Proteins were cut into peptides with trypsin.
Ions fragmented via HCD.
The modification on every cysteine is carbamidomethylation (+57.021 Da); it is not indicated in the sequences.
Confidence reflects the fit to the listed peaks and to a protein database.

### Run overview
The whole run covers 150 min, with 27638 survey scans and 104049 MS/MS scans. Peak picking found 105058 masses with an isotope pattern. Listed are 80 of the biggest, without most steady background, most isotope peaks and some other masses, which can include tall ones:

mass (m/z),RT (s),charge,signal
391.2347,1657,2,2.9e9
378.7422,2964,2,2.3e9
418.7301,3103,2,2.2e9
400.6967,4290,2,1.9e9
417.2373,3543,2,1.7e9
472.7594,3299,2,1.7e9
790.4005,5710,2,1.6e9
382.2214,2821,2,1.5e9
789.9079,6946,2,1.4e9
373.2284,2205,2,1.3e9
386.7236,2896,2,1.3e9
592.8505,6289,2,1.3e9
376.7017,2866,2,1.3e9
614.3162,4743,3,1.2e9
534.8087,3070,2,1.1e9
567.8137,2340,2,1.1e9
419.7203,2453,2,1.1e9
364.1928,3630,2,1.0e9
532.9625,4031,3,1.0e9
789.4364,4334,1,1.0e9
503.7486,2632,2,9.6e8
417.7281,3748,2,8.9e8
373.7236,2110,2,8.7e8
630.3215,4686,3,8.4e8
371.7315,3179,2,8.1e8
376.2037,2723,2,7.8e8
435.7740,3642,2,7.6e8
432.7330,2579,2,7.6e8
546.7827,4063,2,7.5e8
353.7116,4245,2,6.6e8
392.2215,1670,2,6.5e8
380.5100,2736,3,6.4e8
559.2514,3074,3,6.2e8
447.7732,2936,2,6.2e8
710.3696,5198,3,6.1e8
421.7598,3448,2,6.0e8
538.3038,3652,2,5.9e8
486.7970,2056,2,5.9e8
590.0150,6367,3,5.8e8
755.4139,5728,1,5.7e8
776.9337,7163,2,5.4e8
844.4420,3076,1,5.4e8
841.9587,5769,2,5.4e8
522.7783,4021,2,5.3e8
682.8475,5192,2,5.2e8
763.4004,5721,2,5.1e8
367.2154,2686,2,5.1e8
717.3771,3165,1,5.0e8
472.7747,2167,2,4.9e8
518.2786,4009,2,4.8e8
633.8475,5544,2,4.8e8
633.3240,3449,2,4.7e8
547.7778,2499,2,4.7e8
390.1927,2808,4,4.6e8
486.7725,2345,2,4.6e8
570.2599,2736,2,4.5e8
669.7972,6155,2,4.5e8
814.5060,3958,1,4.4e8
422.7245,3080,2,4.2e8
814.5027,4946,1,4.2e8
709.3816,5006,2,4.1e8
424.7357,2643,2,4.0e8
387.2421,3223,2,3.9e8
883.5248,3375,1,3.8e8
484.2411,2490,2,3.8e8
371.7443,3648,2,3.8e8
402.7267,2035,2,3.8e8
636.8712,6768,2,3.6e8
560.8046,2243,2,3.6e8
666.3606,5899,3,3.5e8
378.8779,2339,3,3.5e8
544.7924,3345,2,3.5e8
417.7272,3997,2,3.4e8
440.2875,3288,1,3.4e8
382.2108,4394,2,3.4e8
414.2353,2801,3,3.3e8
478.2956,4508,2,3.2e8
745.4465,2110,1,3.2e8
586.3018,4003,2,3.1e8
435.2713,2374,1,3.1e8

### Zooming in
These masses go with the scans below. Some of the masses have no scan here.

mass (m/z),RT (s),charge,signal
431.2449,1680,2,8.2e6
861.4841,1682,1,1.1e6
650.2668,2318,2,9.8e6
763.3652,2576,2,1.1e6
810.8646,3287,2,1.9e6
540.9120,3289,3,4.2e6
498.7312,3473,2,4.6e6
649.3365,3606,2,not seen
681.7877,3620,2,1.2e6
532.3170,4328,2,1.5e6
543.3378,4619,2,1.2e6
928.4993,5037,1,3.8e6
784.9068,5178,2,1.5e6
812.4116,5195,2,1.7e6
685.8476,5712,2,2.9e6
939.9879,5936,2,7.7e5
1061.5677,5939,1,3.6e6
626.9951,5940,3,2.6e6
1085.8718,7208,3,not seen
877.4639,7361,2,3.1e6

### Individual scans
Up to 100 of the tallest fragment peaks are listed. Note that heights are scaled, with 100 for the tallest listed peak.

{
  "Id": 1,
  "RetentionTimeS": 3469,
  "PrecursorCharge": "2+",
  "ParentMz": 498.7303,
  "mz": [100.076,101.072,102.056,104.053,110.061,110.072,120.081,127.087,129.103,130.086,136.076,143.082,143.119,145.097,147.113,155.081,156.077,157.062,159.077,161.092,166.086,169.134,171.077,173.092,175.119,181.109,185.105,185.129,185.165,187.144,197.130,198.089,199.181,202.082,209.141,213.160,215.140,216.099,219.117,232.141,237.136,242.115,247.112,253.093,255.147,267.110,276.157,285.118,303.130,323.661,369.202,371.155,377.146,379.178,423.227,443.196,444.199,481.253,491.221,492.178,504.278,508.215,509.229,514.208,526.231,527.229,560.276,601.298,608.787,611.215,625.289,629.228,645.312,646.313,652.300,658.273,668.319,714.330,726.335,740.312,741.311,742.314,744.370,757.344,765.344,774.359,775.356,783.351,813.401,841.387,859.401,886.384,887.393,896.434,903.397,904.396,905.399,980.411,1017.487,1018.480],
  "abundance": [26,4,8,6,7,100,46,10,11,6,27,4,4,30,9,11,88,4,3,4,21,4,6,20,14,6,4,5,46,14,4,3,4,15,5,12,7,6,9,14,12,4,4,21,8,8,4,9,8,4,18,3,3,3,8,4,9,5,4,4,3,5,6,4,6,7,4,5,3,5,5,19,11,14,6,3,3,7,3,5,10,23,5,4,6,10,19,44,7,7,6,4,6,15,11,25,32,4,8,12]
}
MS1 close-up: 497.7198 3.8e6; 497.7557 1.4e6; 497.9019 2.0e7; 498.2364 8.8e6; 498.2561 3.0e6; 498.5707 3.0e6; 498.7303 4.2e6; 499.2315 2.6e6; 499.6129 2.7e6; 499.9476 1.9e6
Sequence: HDGGFDLVH (high)
Assigned peaks:
156.08 → y1
255.15 → y2
744.37 → y7
859.40 → y8
253.09 → b2
514.21 → b5
629.23 → b6
742.31 → b7
841.39 → b8
237.14 → y2-H2O
611.22 → b6-H2O
377.15 → internal DGGF
110.07 → imm. H
120.08 → imm. F

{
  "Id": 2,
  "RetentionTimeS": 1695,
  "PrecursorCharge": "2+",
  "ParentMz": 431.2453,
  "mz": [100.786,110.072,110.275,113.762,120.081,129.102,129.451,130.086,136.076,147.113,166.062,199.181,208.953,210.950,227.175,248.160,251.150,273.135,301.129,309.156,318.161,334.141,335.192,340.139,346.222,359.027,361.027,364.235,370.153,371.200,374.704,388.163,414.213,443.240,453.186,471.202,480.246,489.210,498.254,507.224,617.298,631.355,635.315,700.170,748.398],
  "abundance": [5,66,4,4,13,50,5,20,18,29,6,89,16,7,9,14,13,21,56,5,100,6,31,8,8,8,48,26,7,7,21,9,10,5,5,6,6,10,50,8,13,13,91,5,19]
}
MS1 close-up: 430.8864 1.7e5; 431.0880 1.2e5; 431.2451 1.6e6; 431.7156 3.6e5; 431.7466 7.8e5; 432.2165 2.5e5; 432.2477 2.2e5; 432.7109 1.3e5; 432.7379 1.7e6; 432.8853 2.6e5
Sequence: LIHYSTK (high)
Assigned peaks:
147.11 → y1
248.16 → y2
335.19 → y3
498.25 → y4
635.32 → y5
318.16 → y5^2
748.40 → y6
374.70 → y6^2
227.18 → b2
364.24 → b3
129.10 → y1-H2O
130.09 → y1-NH3
480.25 → y4-H2O
617.30 → y5-H2O
309.16 → y5-H2O^2
346.22 → b3-H2O
199.18 → a2
251.15 → internal IH
273.14 → internal HY-CO
301.13 → internal HY
370.15 → internal HYS-H2O
388.16 → internal HYS
414.21 → internal IHY
489.21 → internal HYST
110.07 → imm. H
136.08 → imm. Y

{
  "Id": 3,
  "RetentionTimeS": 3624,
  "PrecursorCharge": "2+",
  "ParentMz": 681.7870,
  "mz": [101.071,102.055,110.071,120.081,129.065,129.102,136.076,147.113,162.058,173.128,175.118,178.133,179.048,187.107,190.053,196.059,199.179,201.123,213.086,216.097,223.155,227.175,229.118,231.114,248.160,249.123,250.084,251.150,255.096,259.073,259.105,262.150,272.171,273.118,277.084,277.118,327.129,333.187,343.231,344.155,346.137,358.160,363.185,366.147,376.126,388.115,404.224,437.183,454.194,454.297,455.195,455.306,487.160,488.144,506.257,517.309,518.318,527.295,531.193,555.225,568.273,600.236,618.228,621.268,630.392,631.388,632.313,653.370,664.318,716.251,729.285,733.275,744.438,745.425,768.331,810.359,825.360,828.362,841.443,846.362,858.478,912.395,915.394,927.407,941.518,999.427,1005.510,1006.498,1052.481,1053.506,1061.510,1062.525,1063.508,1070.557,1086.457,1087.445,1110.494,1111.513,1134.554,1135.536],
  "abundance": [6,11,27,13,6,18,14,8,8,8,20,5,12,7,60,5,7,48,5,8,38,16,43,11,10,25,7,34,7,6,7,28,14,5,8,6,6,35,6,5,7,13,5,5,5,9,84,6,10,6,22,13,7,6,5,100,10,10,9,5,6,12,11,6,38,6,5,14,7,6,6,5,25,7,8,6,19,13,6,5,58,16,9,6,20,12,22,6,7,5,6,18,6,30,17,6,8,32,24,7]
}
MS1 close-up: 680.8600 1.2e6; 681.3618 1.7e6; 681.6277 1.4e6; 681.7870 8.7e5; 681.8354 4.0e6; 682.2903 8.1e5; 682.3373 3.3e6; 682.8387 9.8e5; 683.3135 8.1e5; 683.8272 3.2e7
Sequence: EFSSSGFEEDTK (fairly high)
Assigned peaks:
147.11 → y1
248.16 → y2
363.19 → y3
621.27 → y5
768.33 → y6
825.36 → y7
912.40 → y8
999.43 → y9
1086.46 → y10
277.12 → b2
129.10 → y1-H2O
259.11 → b2-H2O
346.14 → b3-H2O
102.06 → a1
249.12 → a2
120.08 → imm. F

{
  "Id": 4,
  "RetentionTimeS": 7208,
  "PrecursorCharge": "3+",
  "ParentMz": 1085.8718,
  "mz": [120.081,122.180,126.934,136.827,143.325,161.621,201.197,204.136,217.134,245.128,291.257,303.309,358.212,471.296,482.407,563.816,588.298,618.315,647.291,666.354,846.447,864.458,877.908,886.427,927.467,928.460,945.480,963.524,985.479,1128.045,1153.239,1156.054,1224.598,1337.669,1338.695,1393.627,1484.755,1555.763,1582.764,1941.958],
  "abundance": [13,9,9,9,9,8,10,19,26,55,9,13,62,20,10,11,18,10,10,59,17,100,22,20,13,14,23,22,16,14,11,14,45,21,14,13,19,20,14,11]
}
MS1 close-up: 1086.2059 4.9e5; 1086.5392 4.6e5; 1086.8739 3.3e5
Sequence: PFLLSMANAGPNTNGSQAFITCVPTPHLDGK (fairly high)
Assigned peaks:
204.14 → y2
666.35 → y6
864.46 → y8
963.52 → y9
1224.60 → y11
1337.67 → y12
1484.76 → y13
1555.76 → y14
1941.96 → y18
1156.05 → y22^2
245.13 → b2
358.21 → b3
471.30 → b4
945.48 → b9
846.45 → y8-H2O
927.47 → b9-H2O
928.46 → b9-NH3
985.48 → b10-NH3
217.13 → a2
120.08 → imm. F

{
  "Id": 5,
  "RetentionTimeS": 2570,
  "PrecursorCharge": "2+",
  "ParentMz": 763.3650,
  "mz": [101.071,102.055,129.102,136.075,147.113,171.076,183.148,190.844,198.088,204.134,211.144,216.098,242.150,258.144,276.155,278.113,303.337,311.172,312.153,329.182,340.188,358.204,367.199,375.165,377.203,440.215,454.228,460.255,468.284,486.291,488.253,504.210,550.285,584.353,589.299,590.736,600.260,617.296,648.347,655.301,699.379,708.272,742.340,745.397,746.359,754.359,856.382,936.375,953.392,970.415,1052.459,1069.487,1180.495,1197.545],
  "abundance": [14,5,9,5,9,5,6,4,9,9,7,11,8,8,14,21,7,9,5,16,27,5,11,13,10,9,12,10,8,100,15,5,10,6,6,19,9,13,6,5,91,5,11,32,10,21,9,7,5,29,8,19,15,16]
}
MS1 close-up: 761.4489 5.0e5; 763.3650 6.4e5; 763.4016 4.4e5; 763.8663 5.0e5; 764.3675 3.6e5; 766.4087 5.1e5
Sequence: QSIQVNNSSNSYGK (high)
Assigned peaks:
147.11 → y1
204.13 → y2
367.20 → y3
454.23 → y4
655.30 → y6
742.34 → y7
856.38 → y8
970.42 → y9
1069.49 → y10
1197.55 → y11
216.10 → b2
329.18 → b3
129.10 → y1-H2O
953.39 → y9-NH3
1052.46 → y10-NH3
198.09 → b2-H2O
311.17 → b3-H2O
312.15 → b3-NH3
440.22 → b4-NH3
101.07 → a1
754.36 → precursor-H2O^2
136.08 → imm. Y

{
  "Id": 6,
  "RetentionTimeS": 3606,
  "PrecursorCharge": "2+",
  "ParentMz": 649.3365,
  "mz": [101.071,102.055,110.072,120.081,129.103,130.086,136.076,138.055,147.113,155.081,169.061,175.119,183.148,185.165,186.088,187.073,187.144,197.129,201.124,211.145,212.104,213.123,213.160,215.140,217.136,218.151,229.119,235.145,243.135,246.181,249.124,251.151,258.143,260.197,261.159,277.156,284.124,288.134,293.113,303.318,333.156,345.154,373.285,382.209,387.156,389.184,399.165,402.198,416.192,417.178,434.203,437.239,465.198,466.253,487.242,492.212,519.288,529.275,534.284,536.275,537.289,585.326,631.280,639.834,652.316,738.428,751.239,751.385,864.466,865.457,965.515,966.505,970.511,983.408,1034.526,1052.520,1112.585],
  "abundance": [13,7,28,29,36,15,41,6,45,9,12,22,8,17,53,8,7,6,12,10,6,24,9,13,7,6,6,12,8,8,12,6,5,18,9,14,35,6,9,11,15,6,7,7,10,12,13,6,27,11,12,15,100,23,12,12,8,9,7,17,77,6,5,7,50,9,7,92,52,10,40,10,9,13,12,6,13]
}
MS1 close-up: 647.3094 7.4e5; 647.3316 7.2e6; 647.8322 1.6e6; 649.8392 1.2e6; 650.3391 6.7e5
Sequence: ANFTIVDAPGHR (high)
Assigned peaks:
175.12 → y1
466.25 → y4
537.29 → y5
652.32 → y6
751.39 → y7
864.47 → y8
965.52 → y9
1112.59 → y10
186.09 → b2
333.16 → b3
434.20 → b4
169.06 → b2-NH3
416.19 → b4-H2O
417.18 → b4-NH3
529.28 → b5-H2O
155.08 → internal PG
185.17 → internal IV-CO
187.07 → internal DA
187.14 → internal TI-CO
197.13 → internal TI-H2O
213.16 → internal IV
215.14 → internal TI
249.12 → internal FT
284.12 → internal DAP
110.07 → imm. H
120.08 → imm. F

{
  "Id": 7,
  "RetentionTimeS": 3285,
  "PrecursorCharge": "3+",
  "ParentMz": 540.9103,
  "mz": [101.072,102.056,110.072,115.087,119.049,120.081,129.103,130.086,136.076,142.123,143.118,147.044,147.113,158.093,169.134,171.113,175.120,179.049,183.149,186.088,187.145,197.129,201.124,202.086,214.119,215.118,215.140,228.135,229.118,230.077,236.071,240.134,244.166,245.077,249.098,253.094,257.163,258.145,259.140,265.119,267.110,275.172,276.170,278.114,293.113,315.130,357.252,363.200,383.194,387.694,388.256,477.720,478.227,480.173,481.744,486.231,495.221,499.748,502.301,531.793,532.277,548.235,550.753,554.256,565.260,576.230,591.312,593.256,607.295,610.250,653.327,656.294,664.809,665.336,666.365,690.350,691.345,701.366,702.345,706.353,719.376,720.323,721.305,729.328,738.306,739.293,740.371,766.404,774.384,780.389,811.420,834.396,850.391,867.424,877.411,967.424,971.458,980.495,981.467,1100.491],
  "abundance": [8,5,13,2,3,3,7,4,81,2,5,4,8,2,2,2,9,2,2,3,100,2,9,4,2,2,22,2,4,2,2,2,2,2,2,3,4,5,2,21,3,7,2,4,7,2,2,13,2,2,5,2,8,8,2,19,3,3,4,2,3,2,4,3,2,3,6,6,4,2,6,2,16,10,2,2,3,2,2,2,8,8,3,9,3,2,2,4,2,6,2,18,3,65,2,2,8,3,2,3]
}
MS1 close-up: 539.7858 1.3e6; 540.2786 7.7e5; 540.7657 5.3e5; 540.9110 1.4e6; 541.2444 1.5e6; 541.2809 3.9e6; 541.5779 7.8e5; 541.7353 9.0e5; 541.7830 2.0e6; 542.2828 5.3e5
Sequence: YEDLEHDQLDSTR (high)
Assigned peaks:
175.12 → y1
276.17 → y2
363.20 → y3
478.23 → y4
591.31 → y5
719.38 → y6
834.40 → y7
971.46 → y8
486.23 → y8^2
1100.49 → y9
550.75 → y9^2
607.30 → y10^2
664.81 → y11^2
729.33 → y12^2
293.11 → b2
158.09 → y1-NH3
259.14 → y2-NH3
701.37 → y6-H2O
702.35 → y6-NH3
477.72 → y8-NH3^2
656.29 → y11-NH3^2
720.32 → y12-H2O^2
265.12 → a2
495.22 → internal DLEH
101.07 → imm. Q
102.06 → imm. E
110.07 → imm. H
136.08 → imm. Y

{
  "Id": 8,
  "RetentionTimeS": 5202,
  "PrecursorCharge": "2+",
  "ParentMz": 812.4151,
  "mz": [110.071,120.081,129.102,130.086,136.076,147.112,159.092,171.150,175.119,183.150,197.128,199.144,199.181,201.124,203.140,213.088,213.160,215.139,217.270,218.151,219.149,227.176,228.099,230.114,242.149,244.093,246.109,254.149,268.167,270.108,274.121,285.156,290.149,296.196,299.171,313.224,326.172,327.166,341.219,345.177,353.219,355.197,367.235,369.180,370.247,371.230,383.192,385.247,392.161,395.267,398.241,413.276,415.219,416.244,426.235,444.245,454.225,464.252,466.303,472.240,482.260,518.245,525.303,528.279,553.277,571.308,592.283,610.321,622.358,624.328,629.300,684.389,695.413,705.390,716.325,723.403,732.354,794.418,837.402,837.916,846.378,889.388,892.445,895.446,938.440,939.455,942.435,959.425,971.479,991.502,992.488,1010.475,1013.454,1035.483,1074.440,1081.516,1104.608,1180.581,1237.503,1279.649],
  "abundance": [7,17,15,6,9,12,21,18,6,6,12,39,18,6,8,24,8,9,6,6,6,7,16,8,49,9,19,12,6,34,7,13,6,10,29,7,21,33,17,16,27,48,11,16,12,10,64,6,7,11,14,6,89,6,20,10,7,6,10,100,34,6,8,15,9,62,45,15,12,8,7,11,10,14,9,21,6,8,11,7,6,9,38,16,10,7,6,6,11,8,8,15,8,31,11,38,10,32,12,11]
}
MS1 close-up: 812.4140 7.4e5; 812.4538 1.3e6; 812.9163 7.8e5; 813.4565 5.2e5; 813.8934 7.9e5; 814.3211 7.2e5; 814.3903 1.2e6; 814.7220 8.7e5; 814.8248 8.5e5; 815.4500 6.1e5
Sequence: SGTVVVADTGDFGSIAK (high)
Assigned peaks:
147.11 → y1
218.15 → y2
622.36 → y6
895.45 → y9
1010.48 → y10
1081.52 → y11
1180.58 → y12
1279.65 → y13
246.11 → b3
345.18 → b4
444.25 → b5
129.10 → y1-H2O
130.09 → y1-NH3
201.12 → y2-NH3
313.22 → y3-H2O
228.10 → b3-H2O
327.17 → b4-H2O
426.24 → b5-H2O
525.30 → b6-H2O
120.08 → imm. F

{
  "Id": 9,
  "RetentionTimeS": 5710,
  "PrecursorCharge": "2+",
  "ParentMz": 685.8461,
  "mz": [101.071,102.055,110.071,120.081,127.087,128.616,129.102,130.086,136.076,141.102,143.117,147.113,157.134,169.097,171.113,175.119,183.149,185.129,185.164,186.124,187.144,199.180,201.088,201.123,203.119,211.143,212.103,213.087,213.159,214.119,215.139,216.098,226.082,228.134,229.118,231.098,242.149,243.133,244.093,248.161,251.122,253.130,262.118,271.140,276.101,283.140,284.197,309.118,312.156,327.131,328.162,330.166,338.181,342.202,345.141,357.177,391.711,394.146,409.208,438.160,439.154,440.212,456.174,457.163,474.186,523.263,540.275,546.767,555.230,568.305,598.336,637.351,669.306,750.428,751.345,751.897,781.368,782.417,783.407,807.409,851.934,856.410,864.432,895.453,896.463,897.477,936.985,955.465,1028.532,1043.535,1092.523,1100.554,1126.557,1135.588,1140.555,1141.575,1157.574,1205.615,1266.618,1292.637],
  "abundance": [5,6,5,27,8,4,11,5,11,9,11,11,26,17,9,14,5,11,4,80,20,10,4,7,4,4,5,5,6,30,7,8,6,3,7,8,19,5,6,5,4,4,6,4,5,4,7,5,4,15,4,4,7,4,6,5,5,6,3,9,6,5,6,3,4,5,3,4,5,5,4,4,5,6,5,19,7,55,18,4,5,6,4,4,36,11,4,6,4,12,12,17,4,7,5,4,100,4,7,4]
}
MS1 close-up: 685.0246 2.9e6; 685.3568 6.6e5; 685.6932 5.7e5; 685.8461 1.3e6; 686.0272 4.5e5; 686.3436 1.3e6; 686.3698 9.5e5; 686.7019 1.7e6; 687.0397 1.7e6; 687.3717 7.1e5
Sequence: NVGGFNPSFIYR (high)
Assigned peaks:
175.12 → y1
338.18 → y2
598.34 → y4
782.42 → y6
391.71 → y6^2
896.46 → y7
1043.54 → y8
1100.55 → y9
1157.57 → y10
214.12 → b2
271.14 → b3
328.16 → b4
1140.56 → y10-NH3
253.13 → b3-H2O
186.12 → a2
212.10 → internal NP
262.12 → internal FN
120.08 → imm. F
136.08 → imm. Y

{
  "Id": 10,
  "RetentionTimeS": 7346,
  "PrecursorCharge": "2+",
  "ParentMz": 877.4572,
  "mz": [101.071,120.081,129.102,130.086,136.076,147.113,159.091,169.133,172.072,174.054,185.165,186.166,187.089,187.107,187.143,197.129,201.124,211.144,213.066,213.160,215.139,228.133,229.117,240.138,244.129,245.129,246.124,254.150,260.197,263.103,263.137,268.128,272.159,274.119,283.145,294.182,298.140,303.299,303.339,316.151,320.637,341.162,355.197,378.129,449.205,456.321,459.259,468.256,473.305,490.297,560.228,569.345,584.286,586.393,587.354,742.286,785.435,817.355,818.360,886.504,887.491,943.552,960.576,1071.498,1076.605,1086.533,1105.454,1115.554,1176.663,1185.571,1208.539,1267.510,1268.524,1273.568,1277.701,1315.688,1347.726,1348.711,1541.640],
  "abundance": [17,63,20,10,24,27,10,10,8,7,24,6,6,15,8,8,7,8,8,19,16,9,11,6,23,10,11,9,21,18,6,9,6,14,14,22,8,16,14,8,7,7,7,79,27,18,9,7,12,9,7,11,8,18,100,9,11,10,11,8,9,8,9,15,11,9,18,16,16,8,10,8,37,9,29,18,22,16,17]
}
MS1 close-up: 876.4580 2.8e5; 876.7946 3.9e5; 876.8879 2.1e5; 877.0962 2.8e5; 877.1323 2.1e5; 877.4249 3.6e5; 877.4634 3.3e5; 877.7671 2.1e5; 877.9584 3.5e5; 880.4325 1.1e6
Sequence: FDDVTTDQFVLNVIK (high)
Assigned peaks:
147.11 → y1
260.20 → y2
473.31 → y4
586.39 → y5
1176.66 → y10
1277.70 → y11
263.10 → b2
378.13 → b3
129.10 → y1-H2O
130.09 → y1-NH3
943.55 → y8-NH3
298.14 → internal DVT-H2O
316.15 → internal DVT
101.07 → imm. Q
120.08 → imm. F

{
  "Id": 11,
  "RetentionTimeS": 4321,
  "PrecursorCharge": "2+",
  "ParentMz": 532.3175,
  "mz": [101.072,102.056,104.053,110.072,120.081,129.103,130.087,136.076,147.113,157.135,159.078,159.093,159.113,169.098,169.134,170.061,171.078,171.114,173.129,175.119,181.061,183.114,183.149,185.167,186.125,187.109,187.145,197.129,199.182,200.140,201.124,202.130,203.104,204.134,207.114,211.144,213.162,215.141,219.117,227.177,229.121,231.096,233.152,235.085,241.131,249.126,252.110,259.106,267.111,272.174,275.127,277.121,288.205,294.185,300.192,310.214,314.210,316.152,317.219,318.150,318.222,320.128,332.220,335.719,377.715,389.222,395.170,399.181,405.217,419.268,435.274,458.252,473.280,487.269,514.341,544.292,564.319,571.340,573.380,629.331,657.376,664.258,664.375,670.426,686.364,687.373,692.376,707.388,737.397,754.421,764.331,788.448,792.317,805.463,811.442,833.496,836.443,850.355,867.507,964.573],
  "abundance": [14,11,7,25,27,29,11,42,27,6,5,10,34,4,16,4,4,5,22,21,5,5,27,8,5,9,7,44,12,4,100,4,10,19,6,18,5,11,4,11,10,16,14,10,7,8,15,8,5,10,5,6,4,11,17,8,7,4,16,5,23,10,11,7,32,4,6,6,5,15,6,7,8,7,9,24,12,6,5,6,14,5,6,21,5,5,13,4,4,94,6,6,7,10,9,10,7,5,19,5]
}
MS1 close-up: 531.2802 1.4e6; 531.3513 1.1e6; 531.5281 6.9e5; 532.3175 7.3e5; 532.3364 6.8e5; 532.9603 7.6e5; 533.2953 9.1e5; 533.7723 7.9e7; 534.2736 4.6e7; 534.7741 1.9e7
Sequence: VPLPLGPQSR (high)
Assigned peaks:
175.12 → y1
487.27 → y4
544.29 → y5
657.38 → y6
754.42 → y7
377.72 → y7^2
867.51 → y8
964.57 → y9
197.13 → b2
310.21 → b3
737.40 → y7-NH3
169.13 → a2
101.07 → imm. Q

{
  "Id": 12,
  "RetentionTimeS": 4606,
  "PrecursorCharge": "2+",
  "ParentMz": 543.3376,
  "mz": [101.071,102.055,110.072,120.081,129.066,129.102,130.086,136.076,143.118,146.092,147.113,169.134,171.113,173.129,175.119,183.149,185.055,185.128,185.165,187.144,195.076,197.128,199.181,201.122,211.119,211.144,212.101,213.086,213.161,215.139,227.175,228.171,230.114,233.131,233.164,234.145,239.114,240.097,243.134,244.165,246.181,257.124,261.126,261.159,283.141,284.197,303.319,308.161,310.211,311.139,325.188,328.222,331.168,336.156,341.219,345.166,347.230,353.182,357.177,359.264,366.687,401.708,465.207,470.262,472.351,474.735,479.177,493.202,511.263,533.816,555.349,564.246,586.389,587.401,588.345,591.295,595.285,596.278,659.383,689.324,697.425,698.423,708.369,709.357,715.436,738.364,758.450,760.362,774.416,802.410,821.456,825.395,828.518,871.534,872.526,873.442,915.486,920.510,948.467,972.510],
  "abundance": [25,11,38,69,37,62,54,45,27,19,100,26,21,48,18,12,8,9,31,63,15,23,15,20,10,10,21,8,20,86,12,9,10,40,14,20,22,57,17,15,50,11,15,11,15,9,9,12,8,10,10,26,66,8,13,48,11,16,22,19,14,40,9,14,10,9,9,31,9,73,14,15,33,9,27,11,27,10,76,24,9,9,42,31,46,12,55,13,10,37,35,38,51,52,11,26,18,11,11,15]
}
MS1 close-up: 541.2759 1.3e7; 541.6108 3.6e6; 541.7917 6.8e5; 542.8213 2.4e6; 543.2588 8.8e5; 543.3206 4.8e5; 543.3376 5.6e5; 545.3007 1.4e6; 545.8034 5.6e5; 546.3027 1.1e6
Sequence: TLLVATAVAAR (high)
Assigned peaks:
175.12 → y1
588.35 → y6
659.38 → y7
758.45 → y8
871.53 → y9
215.14 → b2
328.22 → b3
197.13 → b2-H2O
310.21 → b3-H2O
187.14 → a2

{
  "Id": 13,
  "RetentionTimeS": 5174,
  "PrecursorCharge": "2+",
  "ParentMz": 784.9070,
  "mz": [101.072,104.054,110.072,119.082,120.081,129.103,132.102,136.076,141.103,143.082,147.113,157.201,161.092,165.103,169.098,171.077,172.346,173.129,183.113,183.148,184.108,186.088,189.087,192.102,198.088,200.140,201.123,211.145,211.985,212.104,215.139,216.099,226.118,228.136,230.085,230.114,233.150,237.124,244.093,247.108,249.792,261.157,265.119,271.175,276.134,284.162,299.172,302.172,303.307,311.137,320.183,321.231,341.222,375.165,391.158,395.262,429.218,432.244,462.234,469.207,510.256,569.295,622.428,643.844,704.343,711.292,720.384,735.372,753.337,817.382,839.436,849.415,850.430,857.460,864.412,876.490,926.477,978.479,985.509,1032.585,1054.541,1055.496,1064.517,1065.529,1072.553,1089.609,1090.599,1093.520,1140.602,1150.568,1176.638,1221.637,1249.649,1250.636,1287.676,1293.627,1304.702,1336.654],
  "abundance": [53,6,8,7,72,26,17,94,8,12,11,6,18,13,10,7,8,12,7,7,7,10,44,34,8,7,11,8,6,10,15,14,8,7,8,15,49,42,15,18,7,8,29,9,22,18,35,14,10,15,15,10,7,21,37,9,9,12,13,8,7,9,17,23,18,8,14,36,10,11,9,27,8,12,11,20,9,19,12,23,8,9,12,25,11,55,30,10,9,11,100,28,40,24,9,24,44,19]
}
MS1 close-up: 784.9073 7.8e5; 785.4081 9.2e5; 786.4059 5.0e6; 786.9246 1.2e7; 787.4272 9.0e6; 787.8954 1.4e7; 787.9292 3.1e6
Sequence: YTQSGGVRPFGVSTL (high)
Assigned peaks:
132.10 → y1
233.15 → y2
320.18 → y3
720.38 → y7
876.49 → y8
1032.59 → y10
1089.61 → y11
1176.64 → y12
1304.70 → y13
265.12 → b2
849.42 → b8
1150.57 → b11
1249.65 → b12
1336.65 → b13
215.14 → y2-H2O
302.17 → y3-H2O
1287.68 → y13-NH3
643.84 → y13-H2O^2
247.11 → b2-H2O
375.17 → b3-H2O
237.12 → a2
1221.64 → a12
161.09 → internal ST-CO
171.08 → internal ST-H2O
189.09 → internal ST
198.09 → internal QS-H2O
212.10 → internal TQ-H2O
216.10 → internal QS
230.11 → internal TQ
101.07 → imm. Q
120.08 → imm. F
136.08 → imm. Y

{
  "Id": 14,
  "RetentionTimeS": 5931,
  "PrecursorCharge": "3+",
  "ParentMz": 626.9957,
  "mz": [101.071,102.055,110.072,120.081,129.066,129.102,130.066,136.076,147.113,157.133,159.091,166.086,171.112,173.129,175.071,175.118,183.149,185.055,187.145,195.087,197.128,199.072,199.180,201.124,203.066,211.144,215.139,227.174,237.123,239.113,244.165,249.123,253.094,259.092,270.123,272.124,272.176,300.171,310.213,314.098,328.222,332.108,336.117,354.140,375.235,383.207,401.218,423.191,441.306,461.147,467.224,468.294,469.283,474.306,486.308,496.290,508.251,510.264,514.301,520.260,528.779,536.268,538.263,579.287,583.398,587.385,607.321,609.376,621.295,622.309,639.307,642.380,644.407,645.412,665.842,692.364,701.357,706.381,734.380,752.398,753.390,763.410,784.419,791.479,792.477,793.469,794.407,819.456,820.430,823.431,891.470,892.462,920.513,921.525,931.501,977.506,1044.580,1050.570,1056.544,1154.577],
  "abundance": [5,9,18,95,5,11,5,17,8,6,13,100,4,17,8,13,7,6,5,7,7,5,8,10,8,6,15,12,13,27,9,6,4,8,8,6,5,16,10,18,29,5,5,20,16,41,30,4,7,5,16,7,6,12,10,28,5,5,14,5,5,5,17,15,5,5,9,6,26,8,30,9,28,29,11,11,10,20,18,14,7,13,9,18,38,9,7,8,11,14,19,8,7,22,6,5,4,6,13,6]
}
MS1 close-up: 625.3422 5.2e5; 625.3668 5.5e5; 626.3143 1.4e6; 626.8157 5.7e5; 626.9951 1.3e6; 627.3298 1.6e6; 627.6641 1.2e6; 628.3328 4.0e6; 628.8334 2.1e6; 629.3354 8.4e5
Sequence: THDLATIAPTTAHALAGAF (high)
Assigned peaks:
166.09 → y1
237.12 → y2
1056.54 → y11
528.78 → y11^2
239.11 → b2
354.14 → b3
467.22 → b4
538.26 → b5
639.31 → b6
752.40 → b7
823.43 → b8
665.84 → b13^2
701.36 → b14^2
621.30 → b6-H2O
734.38 → b7-H2O
784.42 → b16-H2O^2
510.26 → a5
508.25 → internal PTTAH
579.29 → internal PTTAHA
110.07 → imm. H
120.08 → imm. F

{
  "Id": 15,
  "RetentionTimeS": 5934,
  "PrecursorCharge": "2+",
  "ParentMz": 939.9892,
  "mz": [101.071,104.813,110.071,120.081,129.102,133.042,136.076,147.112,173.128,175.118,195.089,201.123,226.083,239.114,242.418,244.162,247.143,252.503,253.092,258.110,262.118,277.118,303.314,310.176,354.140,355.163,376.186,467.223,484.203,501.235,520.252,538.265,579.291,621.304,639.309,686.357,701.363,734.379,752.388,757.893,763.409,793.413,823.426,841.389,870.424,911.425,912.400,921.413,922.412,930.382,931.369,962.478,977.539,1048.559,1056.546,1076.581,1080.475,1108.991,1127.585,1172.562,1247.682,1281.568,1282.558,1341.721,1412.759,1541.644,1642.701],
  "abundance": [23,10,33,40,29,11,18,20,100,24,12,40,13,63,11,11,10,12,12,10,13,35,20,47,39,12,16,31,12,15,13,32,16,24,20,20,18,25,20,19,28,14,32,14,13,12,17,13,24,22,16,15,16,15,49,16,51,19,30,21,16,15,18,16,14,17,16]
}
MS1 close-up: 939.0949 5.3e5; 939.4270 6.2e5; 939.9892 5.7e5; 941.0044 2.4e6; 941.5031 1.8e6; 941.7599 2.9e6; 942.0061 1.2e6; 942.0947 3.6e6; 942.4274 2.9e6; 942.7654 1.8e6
The same neutral mass as scan 14, in a different charge state and at about the same time. The peaks in common include scan 14's b3, b4, b5, b6, b7, b8, b14^2 and y11.
Sequence: THDLATIAPTTAHALAGAF (high)
Assigned peaks:
686.36 → y7
1056.55 → y11
1127.59 → y12
1341.72 → y14
1412.76 → y15
763.41 → y16^2
239.11 → b2
354.14 → b3
467.22 → b4
538.27 → b5
639.31 → b6
752.39 → b7
823.43 → b8
701.36 → b14^2
757.89 → b15^2
793.41 → b16^2
520.25 → b5-H2O
621.30 → b6-H2O
734.38 → b7-H2O
579.29 → internal PTTAHA
110.07 → imm. H
120.08 → imm. F

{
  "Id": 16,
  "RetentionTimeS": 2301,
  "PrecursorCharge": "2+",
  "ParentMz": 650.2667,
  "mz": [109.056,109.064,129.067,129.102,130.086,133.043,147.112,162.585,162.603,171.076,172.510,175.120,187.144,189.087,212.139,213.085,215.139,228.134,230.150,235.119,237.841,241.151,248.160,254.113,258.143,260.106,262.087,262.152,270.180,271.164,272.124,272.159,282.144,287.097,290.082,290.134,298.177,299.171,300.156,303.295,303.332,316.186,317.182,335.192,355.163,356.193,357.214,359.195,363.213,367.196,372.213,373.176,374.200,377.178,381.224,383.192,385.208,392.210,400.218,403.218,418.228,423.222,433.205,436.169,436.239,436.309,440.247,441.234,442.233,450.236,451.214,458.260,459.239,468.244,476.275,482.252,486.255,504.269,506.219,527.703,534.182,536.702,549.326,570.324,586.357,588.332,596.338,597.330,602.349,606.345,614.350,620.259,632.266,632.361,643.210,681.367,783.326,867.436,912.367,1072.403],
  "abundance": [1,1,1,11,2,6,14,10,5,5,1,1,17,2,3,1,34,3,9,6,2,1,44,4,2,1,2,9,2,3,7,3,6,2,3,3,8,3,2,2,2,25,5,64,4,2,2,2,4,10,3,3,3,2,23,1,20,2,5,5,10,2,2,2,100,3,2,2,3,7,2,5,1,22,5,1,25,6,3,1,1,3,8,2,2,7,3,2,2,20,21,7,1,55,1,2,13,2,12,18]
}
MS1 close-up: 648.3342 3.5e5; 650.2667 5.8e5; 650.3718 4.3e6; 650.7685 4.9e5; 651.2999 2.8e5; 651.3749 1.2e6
Sequence: AGVCEYNEDSR (fairly high)
Assigned peaks:
175.12 → y1
262.15 → y2
377.18 → y3
506.22 → y4
620.26 → y5
783.33 → y6
912.37 → y7
1072.40 → y8
536.70 → y8^2
129.07 → b2
228.13 → b3
527.70 → y8-H2O^2
133.04 → imm. C(cam)

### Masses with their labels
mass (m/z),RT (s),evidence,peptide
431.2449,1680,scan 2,LIHYSTK
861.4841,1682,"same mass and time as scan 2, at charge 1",LIHYSTK
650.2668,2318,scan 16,AGVCEYNEDSR
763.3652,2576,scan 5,QSIQVNNSSNSYGK
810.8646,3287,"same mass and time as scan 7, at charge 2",YEDLEHDQLDSTR
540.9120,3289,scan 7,YEDLEHDQLDSTR
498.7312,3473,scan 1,HDGGFDLVH
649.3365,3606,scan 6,ANFTIVDAPGHR
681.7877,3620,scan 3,EFSSSGFEEDTK
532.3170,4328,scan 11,VPLPLGPQSR
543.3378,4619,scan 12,TLLVATAVAAR
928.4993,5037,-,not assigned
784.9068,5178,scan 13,YTQSGGVRPFGVSTL
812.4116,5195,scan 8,SGTVVVADTGDFGSIAK
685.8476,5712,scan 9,NVGGFNPSFIYR
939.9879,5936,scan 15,THDLATIAPTTAHALAGAF
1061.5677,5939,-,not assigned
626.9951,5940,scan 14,THDLATIAPTTAHALAGAF
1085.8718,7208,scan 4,PFLLSMANAGPNTNGSQAFITCVPTPHLDGK
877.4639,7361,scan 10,FDDVTTDQFVLNVIK